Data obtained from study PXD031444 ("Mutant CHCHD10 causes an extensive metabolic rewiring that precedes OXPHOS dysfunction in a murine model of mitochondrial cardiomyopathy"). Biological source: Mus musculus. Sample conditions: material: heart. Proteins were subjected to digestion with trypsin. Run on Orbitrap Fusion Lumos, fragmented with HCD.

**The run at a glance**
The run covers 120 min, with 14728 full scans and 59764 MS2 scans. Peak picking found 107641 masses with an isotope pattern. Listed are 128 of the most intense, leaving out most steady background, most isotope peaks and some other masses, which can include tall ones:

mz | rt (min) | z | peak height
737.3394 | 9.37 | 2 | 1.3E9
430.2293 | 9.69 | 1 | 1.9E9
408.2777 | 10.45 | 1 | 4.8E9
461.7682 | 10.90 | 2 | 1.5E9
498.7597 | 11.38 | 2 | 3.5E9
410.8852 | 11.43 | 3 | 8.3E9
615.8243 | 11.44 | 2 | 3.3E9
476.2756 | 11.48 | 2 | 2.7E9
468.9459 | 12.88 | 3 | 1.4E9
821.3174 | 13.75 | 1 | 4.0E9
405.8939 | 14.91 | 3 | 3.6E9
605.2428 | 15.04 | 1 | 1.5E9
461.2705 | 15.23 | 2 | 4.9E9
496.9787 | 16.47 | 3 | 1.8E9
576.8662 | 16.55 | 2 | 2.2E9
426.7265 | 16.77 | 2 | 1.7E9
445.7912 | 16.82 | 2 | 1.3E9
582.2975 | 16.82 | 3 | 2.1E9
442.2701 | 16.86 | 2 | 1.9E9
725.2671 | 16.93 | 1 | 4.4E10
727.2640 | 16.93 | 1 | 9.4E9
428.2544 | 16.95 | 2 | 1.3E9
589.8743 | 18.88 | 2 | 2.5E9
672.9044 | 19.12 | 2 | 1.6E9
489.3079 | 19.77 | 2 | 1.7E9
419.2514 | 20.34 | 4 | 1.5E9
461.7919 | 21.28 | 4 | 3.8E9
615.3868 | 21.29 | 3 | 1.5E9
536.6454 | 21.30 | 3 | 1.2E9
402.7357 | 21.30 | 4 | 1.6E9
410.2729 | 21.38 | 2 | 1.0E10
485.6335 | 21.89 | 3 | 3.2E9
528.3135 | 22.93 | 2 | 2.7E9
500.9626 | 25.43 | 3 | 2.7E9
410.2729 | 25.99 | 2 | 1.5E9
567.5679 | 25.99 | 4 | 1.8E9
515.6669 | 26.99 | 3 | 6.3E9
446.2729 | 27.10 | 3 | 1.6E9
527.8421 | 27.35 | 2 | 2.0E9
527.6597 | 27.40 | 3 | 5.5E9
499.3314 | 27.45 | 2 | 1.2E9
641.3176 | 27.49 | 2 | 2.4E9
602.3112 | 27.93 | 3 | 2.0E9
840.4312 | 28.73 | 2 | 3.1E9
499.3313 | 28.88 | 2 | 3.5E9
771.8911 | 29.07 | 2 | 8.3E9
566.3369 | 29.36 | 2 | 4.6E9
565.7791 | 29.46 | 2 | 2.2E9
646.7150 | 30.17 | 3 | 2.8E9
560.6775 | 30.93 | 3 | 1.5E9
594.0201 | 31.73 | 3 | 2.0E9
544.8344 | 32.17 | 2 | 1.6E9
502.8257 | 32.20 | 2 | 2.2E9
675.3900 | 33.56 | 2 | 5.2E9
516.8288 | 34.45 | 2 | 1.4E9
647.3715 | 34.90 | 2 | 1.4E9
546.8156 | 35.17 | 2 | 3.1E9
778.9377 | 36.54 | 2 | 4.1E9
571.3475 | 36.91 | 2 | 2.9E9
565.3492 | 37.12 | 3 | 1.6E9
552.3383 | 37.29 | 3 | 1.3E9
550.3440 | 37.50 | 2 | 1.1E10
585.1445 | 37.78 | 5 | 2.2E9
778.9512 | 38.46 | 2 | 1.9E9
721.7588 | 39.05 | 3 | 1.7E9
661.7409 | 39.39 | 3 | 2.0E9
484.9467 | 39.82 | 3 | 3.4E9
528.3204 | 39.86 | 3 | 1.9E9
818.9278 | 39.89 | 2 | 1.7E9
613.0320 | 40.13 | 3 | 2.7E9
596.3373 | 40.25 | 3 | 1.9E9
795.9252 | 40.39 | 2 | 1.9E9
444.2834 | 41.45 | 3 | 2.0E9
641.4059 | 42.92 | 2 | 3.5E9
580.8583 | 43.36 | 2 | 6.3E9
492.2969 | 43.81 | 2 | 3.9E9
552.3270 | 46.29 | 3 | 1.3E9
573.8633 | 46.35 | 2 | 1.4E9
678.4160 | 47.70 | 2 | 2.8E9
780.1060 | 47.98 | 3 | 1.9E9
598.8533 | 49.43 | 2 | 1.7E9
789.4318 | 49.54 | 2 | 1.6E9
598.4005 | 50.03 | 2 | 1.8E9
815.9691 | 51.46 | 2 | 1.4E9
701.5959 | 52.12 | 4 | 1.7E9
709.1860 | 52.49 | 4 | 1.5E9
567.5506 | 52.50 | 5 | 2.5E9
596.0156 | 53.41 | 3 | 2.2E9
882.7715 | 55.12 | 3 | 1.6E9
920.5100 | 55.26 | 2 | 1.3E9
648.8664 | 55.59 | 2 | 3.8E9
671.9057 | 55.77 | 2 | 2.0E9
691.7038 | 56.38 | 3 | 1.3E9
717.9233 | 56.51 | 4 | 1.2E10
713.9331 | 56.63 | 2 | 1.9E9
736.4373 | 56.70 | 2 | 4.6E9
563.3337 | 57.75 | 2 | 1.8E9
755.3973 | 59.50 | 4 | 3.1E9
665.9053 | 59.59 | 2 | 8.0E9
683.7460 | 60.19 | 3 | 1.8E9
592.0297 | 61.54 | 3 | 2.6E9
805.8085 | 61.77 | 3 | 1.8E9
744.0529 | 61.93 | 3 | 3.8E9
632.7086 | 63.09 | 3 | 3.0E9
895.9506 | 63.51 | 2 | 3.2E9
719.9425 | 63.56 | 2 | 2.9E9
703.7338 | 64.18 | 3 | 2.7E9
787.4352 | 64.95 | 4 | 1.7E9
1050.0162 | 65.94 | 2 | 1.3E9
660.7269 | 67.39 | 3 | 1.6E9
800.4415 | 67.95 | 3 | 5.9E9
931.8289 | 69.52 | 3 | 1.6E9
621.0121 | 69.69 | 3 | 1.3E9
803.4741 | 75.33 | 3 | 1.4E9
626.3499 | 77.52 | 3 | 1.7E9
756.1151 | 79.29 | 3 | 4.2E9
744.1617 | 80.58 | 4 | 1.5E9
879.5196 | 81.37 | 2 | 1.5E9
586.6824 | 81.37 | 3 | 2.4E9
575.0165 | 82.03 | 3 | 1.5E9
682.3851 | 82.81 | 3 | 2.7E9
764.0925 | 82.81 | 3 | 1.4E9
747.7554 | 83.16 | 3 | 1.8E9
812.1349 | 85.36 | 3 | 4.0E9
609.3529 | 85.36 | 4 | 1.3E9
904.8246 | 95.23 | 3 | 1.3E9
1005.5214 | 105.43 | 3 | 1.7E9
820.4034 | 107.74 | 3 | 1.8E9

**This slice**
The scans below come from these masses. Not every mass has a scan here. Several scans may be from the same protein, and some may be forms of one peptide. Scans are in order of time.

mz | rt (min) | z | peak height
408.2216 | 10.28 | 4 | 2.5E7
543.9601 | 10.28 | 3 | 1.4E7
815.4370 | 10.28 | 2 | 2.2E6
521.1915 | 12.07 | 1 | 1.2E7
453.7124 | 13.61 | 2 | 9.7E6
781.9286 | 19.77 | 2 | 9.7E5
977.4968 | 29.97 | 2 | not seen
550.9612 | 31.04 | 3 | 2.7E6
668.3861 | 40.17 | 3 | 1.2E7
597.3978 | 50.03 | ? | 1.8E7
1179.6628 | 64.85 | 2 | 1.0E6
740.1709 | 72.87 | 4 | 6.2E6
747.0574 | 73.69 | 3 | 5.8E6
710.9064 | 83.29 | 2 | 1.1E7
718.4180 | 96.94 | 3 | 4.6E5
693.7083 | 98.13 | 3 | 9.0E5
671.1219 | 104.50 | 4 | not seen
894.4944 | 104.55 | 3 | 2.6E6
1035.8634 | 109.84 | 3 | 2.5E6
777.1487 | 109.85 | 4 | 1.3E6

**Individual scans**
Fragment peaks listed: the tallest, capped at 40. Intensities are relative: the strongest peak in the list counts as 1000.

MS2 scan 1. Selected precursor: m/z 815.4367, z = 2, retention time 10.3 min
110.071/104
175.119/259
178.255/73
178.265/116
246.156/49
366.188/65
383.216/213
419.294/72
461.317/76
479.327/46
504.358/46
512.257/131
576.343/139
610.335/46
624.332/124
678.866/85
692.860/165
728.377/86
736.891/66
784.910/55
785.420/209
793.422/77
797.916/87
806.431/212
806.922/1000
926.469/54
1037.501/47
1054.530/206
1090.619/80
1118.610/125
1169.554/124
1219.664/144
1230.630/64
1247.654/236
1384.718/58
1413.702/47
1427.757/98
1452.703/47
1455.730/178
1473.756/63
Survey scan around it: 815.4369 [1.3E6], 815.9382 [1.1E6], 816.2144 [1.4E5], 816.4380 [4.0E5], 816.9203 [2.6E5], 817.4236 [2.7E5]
Call: [+304.2071]-RDQALTEEHAR
Confidence: confident
Source protein: Alpha-actinin-1 (Actn1, Q7TPR4)
Marked peaks:
- 175.119: y1 +R
- 246.156: y2 +A
- 383.216: y3 +H
- 512.257: y4 +E
- 926.469: y8
- 1054.530: y9 +Q
- 1169.554: y10 +D
- 461.317: b1 +[+304.2071]-R
- 576.343: b2 +D
- 1118.610: b7
- 1247.654: b8 +E
- 624.332: b8(2+)
- 1384.718: b9 +H
- 692.860: b9(2+)
- 728.377: b10(2+) +A
- 366.188: y3-NH3
- 1037.501: y9-NH3
- 1230.630: b8-NH3
- 1090.619: a7
- 1219.664: a8
- 806.431: parent-H2O(2+)
- 806.922: parent-NH3(2+)
- 110.071: immonium H

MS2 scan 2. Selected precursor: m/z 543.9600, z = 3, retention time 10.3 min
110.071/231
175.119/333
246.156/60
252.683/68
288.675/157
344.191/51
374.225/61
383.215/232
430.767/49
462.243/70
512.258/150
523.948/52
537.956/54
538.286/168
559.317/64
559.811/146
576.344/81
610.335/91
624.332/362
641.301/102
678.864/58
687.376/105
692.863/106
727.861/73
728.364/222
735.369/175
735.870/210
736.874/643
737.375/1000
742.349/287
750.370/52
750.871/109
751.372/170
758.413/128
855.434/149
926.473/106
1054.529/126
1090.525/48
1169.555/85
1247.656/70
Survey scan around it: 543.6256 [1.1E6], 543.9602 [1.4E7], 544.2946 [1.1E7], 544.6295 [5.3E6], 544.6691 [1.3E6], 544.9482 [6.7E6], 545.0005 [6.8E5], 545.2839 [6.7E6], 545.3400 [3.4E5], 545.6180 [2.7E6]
Same neutral mass as scan 1, in a different charge state and at about the same time. Recurring here: that scan's b9(2+), y1, y2, y3, y4, y8, y9 and y10.
Call: [+304.2071]-RDQALTEEHAR
Confidence: confident
Source protein: Alpha-actinin-1 (Actn1, Q7TPR4)
Marked peaks:
- 175.119: y1 +R
- 246.156: y2 +A
- 383.215: y3 +H
- 512.258: y4 +E
- 641.301: y5 +E
- 742.349: y6 +T
- 855.434: y7 +L
- 926.473: y8 +A
- 1054.529: y9 +Q
- 1169.555: y10 +D
- 576.344: b2 +[+304.2071]-RD
- 288.675: b2(2+)
- 559.811: b7(2+)
- 1247.656: b8 +E
- 624.332: b8(2+)
- 692.863: b9(2+) +H
- 559.317: b2-NH3
- 687.376: b3-NH3
- 344.191: b3-NH3(2+)
- 758.413: b4-NH3
- 537.956: parent-H2O(3+)
- 538.286: parent-NH3(3+)
- 110.071: immonium H

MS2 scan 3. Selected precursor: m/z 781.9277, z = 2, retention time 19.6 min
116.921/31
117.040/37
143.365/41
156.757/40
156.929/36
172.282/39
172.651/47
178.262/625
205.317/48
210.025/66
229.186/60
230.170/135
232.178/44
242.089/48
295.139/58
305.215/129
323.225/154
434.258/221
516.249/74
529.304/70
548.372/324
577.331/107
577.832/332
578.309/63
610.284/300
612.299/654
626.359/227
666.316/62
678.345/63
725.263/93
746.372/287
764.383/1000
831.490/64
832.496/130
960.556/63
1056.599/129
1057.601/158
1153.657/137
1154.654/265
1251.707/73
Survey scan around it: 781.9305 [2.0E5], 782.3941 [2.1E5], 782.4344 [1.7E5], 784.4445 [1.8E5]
Call: no confident match

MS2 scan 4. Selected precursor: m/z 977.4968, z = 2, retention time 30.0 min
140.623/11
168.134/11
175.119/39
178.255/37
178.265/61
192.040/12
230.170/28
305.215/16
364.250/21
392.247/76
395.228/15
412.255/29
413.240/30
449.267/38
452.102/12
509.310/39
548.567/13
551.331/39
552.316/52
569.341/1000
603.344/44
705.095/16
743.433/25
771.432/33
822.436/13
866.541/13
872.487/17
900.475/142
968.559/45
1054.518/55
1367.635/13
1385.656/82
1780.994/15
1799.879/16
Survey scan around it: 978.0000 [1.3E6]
Call: [+304.2071]-SGPGPAEPGSEDPPLSR
Confidence: probable
Source protein: Egl nine homolog 1 (Egln1, Q91YE3)
Marked peaks:
- 175.119: y1 +R
- 569.341: y5
- 1054.518: y10
- 392.247: b1 +[+304.2071]-S
- 449.267: b2 +G
- 603.344: b4 +PG
- 771.432: b6 +PA
- 900.475: b7 +E
- 1385.656: b12
- 551.331: y5-H2O
- 552.316: y5-NH3
- 1367.635: b12-H2O
- 364.250: a1
- 743.433: a6
- 395.228: int PPLS
- 305.215: cleaved tag

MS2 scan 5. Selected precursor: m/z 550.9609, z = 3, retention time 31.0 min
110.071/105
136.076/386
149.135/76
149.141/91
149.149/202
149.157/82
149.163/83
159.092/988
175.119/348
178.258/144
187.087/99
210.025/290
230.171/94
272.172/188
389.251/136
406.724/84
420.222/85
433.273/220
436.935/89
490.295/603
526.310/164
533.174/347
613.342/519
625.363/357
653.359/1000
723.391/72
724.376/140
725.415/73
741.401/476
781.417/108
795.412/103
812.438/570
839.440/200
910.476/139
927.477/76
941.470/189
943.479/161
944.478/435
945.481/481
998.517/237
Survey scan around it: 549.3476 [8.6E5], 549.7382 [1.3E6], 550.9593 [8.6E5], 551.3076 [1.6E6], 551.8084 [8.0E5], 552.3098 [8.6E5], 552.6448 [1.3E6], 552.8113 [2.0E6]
Call: [+304.2071]-QGYWAQSHTLR
Confidence: confident
Source protein: TBC1 domain family member 24 (Tbc1d24, Q3UUG6)
Marked peaks:
- 175.119: y1 +R
- 389.251: y3 +TL
- 526.310: y4 +H
- 613.342: y5 +S
- 741.401: y6 +Q
- 812.438: y7 +A
- 406.724: y7(2+)
- 998.517: y8 +W
- 433.273: b1 +[+304.2071]-Q
- 490.295: b2 +G
- 653.359: b3 +Y
- 839.440: b4 +W
- 910.476: b5 +A
- 723.391: y6-H2O
- 724.376: y6-NH3
- 795.412: y7-NH3
- 625.363: a3
- 110.071: immonium H
- 136.076: immonium Y
- 159.092: immonium W

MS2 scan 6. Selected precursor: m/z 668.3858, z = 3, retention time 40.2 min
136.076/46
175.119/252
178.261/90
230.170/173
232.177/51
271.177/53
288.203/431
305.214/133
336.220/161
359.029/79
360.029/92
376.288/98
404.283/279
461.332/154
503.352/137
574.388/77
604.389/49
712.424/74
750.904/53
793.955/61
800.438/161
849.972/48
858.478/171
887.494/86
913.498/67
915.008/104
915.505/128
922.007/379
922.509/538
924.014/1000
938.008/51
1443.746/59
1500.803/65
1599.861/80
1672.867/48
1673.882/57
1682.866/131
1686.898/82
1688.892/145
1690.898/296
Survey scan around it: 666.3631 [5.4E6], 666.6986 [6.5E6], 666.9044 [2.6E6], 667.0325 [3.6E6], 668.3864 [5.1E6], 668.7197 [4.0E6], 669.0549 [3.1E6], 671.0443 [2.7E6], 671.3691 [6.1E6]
Call: [+304.2071]-VVANSK[+304.2071]ESYELR
Confidence: confident
Source protein: Large ribosomal subunit protein eL22 (Rpl22, P67984)
Marked peaks:
- 175.119: y1 +R
- 288.203: y2 +L
- 1500.803: y10
- 750.904: y10(2+)
- 1599.861: y11 +V
- 800.438: y11(2+)
- 404.283: b1 +[+304.2071]-V
- 503.352: b2 +V
- 574.388: b3 +A
- 604.389: b6(2+) +NSK[+304.2071]
- 712.424: b8(2+) +ES
- 793.955: b9(2+) +Y
- 858.478: b10(2+) +E
- 271.177: y2-NH3
- 376.288: a1
- 136.076: immonium Y
- 305.214: cleaved tag

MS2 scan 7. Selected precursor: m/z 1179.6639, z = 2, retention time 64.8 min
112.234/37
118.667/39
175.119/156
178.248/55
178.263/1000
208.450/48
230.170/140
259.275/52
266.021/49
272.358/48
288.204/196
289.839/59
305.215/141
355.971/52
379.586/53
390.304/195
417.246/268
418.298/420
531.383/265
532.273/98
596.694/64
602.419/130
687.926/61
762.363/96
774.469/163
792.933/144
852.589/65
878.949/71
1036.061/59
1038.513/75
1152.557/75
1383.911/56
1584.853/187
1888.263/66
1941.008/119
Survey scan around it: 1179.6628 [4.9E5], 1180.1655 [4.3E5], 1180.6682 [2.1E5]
Call: [+304.2071]-ILAGDK[+304.2071]NYITEDELR
Confidence: confident
Source protein: Alpha-actinin-1 (Actn1, Q7TPR4)
Marked peaks:
- 175.119: y1 +R
- 288.204: y2 +L
- 417.246: y3 +E
- 532.273: y4 +D
- 762.363: y6 +TE
- 1038.513: y8 +YI
- 1152.557: y9 +N
- 1584.853: y10 +K[+304.2071]
- 792.933: y10(2+)
- 878.949: y12(2+) +GD
- 418.298: b1 +[+304.2071]-I
- 531.383: b2 +L
- 602.419: b3 +A
- 774.469: b5 +GD
- 1036.061: b13(2+)
- 390.304: a1
- 305.215: cleaved tag

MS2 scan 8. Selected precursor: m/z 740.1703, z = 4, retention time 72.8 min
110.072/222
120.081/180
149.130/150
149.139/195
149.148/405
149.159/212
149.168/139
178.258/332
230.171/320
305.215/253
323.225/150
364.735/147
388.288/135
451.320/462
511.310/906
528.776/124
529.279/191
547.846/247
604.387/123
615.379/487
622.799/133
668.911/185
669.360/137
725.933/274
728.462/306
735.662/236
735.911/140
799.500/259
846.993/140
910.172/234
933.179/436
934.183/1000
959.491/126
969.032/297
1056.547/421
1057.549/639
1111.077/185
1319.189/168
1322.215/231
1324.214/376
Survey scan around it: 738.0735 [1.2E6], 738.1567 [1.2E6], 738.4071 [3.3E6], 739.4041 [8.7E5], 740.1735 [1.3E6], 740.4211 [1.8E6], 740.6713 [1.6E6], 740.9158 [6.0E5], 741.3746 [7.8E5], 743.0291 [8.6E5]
Call: [+304.2071]-K[+304.2071]AGTQIENIEEDFRD[-18.0106]GLK[+304.2071]
Confidence: unlikely
Source protein: Alpha-actinin-1 (Actn1, Q7TPR4), if the peptide is right
Marked peaks:
- 451.320: y1 +K[+304.2071]
- 511.310: y6(2+)
- 1111.077: y17(2+)
- 547.846: b5(2+)
- 604.387: b6(2+) +I
- 668.911: b7(2+) +E
- 725.933: b8(2+) +N
- 846.993: b10(2+) +IE
- 969.032: b12(2+) +ED
- 735.662: parent-H2O(4+)
- 735.911: parent-NH3(4+)
- 120.081: immonium F
- 305.215: cleaved tag

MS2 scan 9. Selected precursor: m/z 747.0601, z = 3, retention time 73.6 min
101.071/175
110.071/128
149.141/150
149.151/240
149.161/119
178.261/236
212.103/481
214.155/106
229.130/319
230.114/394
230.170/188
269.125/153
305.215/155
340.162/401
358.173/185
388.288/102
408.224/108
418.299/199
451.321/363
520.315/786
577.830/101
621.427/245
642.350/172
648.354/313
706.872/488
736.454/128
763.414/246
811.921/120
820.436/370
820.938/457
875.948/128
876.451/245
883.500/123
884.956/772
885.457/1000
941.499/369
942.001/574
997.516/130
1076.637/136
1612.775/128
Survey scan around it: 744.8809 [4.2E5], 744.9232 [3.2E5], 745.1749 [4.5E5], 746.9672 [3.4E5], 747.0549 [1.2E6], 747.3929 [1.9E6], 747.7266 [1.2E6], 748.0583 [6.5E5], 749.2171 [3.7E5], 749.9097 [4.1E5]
Call: AGTQIENIEEDFRDGLK[+304.2071]
Confidence: confident
Source protein: Alpha-actinin-1 (Actn1, Q7TPR4)
Marked peaks:
- 451.321: y1 +K[+304.2071]
- 621.427: y3 +GL
- 736.454: y4 +D
- 520.315: y6(2+) +FR
- 577.830: y7(2+) +D
- 642.350: y8(2+) +E
- 706.872: y9(2+) +E
- 763.414: y10(2+) +I
- 820.436: y11(2+) +N
- 884.956: y12(2+) +E
- 941.499: y13(2+) +I
- 230.114: b3 +AGT
- 358.173: b4 +Q
- 811.921: y11-NH3(2+)
- 875.948: y12-H2O(2+)
- 876.451: y12-NH3(2+)
- 212.103: b3-H2O
- 340.162: b4-H2O
- 101.071: a2
- 305.215: cleaved tag
- 820.938: y11(2+)+i
- 885.457: y12(2+)+i
- 942.001: y13(2+)+i

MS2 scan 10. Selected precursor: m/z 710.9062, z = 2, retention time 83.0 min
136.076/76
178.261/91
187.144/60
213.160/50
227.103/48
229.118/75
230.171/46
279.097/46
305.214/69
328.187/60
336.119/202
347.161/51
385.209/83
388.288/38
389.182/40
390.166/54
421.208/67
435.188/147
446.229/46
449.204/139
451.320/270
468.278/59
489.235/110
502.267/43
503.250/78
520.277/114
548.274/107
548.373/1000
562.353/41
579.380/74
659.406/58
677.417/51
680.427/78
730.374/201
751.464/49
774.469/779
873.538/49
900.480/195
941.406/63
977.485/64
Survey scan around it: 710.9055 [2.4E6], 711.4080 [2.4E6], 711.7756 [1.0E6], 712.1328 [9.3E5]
Call: unidentified

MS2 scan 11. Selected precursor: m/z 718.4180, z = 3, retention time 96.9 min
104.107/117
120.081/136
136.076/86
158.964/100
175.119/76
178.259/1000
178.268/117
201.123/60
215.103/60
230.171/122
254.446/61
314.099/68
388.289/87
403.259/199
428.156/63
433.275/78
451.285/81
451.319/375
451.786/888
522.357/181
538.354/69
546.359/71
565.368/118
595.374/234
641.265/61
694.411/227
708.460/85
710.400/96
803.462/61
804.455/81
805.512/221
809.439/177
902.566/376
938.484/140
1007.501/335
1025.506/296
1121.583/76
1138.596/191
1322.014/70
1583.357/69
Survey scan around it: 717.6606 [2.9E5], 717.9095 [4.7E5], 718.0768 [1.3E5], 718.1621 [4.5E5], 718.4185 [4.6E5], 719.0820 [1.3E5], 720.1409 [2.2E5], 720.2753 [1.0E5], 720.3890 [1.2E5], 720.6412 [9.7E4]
Call: [+304.2071]-FLEDESLLPPLGSK[+304.2071]
Confidence: confident
Source protein: Phospholipase D2 (Pld2, P97813)
Marked peaks:
- 451.319: y1 +K[+304.2071]
- 538.354: y2 +S
- 595.374: y3 +G
- 708.460: y4 +L
- 805.512: y5 +P
- 403.259: y5(2+)
- 902.566: y6 +P
- 451.786: y6(2+)
- 565.368: b2 +[+304.2071]-FL
- 694.411: b3 +E
- 809.439: b4 +D
- 938.484: b5 +E
- 1025.506: b6 +S
- 1138.596: b7 +L
- 1007.501: b6-H2O
- 201.123: int SL
- 120.081: immonium F

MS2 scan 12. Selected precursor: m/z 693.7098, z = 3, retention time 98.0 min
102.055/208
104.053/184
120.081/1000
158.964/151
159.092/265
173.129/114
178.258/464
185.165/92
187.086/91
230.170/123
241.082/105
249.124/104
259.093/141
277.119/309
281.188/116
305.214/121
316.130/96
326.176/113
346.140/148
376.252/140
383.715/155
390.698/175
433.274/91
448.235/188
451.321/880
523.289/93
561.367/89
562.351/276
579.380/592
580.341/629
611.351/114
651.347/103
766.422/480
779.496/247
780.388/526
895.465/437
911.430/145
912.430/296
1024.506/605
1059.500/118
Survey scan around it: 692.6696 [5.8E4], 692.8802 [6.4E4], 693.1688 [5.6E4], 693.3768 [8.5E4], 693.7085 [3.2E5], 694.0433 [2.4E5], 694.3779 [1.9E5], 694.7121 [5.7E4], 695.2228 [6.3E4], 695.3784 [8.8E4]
Call: [+304.2071]-AGFWEEFESLQK[+304.2071]
Confidence: confident
Source protein: Tyrosine-protein phosphatase non-receptor type 6 (Ptpn6, P29351)
Marked peaks:
- 451.321: y1 +K[+304.2071]
- 579.380: y2 +Q
- 779.496: y4 +SL
- 376.252: b1 +[+304.2071]-A
- 433.274: b2 +G
- 580.341: b3 +F
- 766.422: b4 +W
- 895.465: b5 +E
- 1024.506: b6 +E
- 561.367: y2-H2O
- 562.351: y2-NH3
- 241.082: int EE-H2O
- 249.124: int EF-CO
- 259.093: int EE
- 277.119: int EF
- 316.130: int WE
- 102.055: immonium E
- 120.081: immonium F
- 159.092: immonium W
- 305.214: cleaved tag

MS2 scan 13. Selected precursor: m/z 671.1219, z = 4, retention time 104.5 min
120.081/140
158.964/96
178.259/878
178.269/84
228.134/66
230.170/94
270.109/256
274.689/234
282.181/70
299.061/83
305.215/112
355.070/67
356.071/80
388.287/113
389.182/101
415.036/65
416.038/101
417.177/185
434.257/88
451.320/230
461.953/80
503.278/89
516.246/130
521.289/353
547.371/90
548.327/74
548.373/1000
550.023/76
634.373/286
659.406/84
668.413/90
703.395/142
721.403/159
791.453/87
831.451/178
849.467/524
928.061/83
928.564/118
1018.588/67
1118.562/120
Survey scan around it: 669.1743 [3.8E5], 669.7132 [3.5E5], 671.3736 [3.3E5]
Call: [+304.2071]-ESLSQPGDFVLSVLNDQPK[+304.2071]
Confidence: confident
Source protein: Tyrosine-protein phosphatase non-receptor type 6 (Ptpn6, P29351)
Marked peaks:
- 451.320: y1 +K[+304.2071]
- 548.373: y2 +P
- 274.689: y2(2+)
- 791.453: y4 +DQ
- 1018.588: y6 +LN
- 434.257: b1 +[+304.2071]-E
- 521.289: b2 +S
- 634.373: b3 +L
- 721.403: b4 +S
- 849.467: b5 +Q
- 1118.562: b8 +PGD
- 659.406: y3-NH3
- 503.278: b2-H2O
- 703.395: b4-H2O
- 831.451: b5-H2O
- 228.134: int LN
- 270.109: int PGD
- 417.177: int PGDF
- 516.246: int PGDFV
- 120.081: immonium F
- 305.215: cleaved tag

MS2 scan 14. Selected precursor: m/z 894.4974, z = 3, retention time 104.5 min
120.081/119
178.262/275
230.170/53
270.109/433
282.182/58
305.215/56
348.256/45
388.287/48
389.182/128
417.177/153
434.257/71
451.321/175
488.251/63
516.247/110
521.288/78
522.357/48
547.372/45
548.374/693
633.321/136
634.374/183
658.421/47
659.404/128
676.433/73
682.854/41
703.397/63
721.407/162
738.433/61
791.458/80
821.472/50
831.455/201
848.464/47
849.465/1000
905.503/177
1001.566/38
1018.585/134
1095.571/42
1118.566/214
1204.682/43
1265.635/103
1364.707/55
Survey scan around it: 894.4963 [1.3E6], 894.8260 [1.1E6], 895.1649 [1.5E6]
The same neutral mass as scan 13, at another charge and at about the same time. Shared peaks include scan 13's b3, b4, b5, b8, y1, y2, y4 and y6.
Call: [+304.2071]-ESLSQPGDFVLSVLNDQPK[+304.2071]
Confidence: confident
Source protein: Tyrosine-protein phosphatase non-receptor type 6 (Ptpn6, P29351)
Marked peaks:
- 451.321: y1 +K[+304.2071]
- 548.374: y2 +P
- 676.433: y3 +Q
- 791.458: y4 +D
- 905.503: y5 +N
- 1018.585: y6 +L
- 1204.682: y8 +SV
- 434.257: b1 +[+304.2071]-E
- 521.288: b2 +S
- 634.374: b3 +L
- 721.407: b4 +S
- 849.465: b5 +Q
- 1118.566: b8 +PGD
- 1265.635: b9 +F
- 1364.707: b10 +V
- 658.421: y3-H2O
- 659.404: y3-NH3
- 1001.566: y6-NH3
- 703.397: b4-H2O
- 831.455: b5-H2O
- 821.472: a5
- 270.109: int PGD
- 417.177: int PGDF
- 516.247: int PGDFV
- 120.081: immonium F
- 305.215: cleaved tag

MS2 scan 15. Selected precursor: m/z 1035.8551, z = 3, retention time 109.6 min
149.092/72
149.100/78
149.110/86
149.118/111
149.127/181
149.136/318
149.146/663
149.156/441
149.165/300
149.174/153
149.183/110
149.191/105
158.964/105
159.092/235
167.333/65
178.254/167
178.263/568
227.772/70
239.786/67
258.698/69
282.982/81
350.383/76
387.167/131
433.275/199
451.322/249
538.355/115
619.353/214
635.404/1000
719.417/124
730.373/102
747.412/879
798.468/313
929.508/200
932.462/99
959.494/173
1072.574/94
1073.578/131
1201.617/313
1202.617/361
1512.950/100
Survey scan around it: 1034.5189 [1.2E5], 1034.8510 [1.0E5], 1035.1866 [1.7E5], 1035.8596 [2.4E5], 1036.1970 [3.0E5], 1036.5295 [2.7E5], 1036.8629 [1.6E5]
Call: [+304.2071]-QWQPDIEWAEQFSGAVMYPSK[+304.2071]
Confidence: probable
Source protein: NADH dehydrogenase [ubiquinone] iron-sulfur protein 2, mitochondrial (Ndufs2, Q91WD5)
Marked peaks:
- 451.322: y1 +K[+304.2071]
- 538.355: y2 +S
- 635.404: y3 +P
- 798.468: y4 +Y
- 929.508: y5 +M
- 433.275: b1 +[+304.2071]-Q
- 619.353: b2 +W
- 747.412: b3 +Q
- 959.494: b5 +PD
- 1072.574: b6 +I
- 1201.617: b7 +E
- 719.417: a3
- 387.167: int EWA
- 159.092: immonium W
- 1202.617: b7+i

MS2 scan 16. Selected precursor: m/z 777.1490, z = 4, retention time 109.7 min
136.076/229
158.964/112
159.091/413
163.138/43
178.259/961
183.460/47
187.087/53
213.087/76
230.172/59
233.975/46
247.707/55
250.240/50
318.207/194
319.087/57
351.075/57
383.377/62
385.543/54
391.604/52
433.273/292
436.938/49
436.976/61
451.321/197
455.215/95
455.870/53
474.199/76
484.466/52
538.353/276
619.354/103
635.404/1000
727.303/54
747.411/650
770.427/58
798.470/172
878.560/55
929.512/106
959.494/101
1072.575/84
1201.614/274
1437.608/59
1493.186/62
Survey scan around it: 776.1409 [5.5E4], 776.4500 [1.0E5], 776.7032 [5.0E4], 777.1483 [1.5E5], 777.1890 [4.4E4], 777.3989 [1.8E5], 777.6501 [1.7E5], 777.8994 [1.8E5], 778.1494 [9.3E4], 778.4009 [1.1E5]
The same neutral mass as scan 15, at another charge and at about the same time. Shared peaks include that scan's b5, b6, b7, y1, y2, y3, y4 and y5.
Call: [+304.2071]-QWQPDIEWAEQFSGAVMYPSK[+304.2071]
Confidence: confident
Source protein: NADH dehydrogenase [ubiquinone] iron-sulfur protein 2, mitochondrial (Ndufs2, Q91WD5)
Marked peaks:
- 451.321: y1 +K[+304.2071]
- 538.353: y2 +S
- 635.404: y3 +P
- 318.207: y3(2+)
- 798.470: y4 +Y
- 929.512: y5 +M
- 433.273: b1 +[+304.2071]-Q
- 619.354: b2 +W
- 747.411: b3 +Q
- 959.494: b5 +PD
- 1072.575: b6 +I
- 1201.614: b7 +E
- 213.087: int PD
- 455.215: int PDIE
- 136.076: immonium Y
- 159.091: immonium W

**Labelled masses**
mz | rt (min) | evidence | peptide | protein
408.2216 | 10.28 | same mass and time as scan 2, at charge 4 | [+304.2071]-RDQALTEEHAR | Actn1
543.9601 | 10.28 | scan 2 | [+304.2071]-RDQALTEEHAR | Actn1
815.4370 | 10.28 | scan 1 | [+304.2071]-RDQALTEEHAR | Actn1
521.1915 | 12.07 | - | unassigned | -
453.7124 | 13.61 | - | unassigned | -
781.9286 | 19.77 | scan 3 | unassigned | -
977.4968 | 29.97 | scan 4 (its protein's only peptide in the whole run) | [+304.2071]-SGPGPAEPGSEDPPLSR | Egln1 (rests on one peptide)
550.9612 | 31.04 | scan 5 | [+304.2071]-QGYWAQSHTLR | Tbc1d24
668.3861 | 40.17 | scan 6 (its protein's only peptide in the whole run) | [+304.2071]-VVANSK[+304.2071]ESYELR | Rpl22 (rests on one peptide)
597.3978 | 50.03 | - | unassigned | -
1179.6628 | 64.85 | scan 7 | [+304.2071]-ILAGDK[+304.2071]NYITEDELR | Actn1
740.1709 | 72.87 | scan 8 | [+304.2071]-K[+304.2071]AGTQIENIEEDFRD[-18.0106]GLK[+304.2071] (only a guess) | Actn1, if the peptide is right
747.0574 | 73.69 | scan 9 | AGTQIENIEEDFRDGLK[+304.2071] | Actn1
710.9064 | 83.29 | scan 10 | unassigned | -
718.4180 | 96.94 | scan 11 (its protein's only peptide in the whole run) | [+304.2071]-FLEDESLLPPLGSK[+304.2071] | Pld2 (rests on one peptide)
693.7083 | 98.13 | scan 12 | [+304.2071]-AGFWEEFESLQK[+304.2071] | Ptpn6
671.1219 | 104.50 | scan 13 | [+304.2071]-ESLSQPGDFVLSVLNDQPK[+304.2071] | Ptpn6
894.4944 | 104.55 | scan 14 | [+304.2071]-ESLSQPGDFVLSVLNDQPK[+304.2071] | Ptpn6
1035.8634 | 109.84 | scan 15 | [+304.2071]-QWQPDIEWAEQFSGAVMYPSK[+304.2071] | Ndufs2
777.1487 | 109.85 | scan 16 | [+304.2071]-QWQPDIEWAEQFSGAVMYPSK[+304.2071] | Ndufs2

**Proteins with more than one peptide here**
- Scans 1, 2, 7 and 9: 3 peptides of Alpha-actinin-1 (Actn1, Q7TPR4). These scans cover residues 48-64, 614-624 and 835-849 of its 892 residues. Scan 8 may belong here too.
- Scans 12, 13 and 14: 2 peptides of Tyrosine-protein phosphatase non-receptor type 6 (Ptpn6, P29351). These scans cover residues 137-155 and 242-253 of its 595 residues.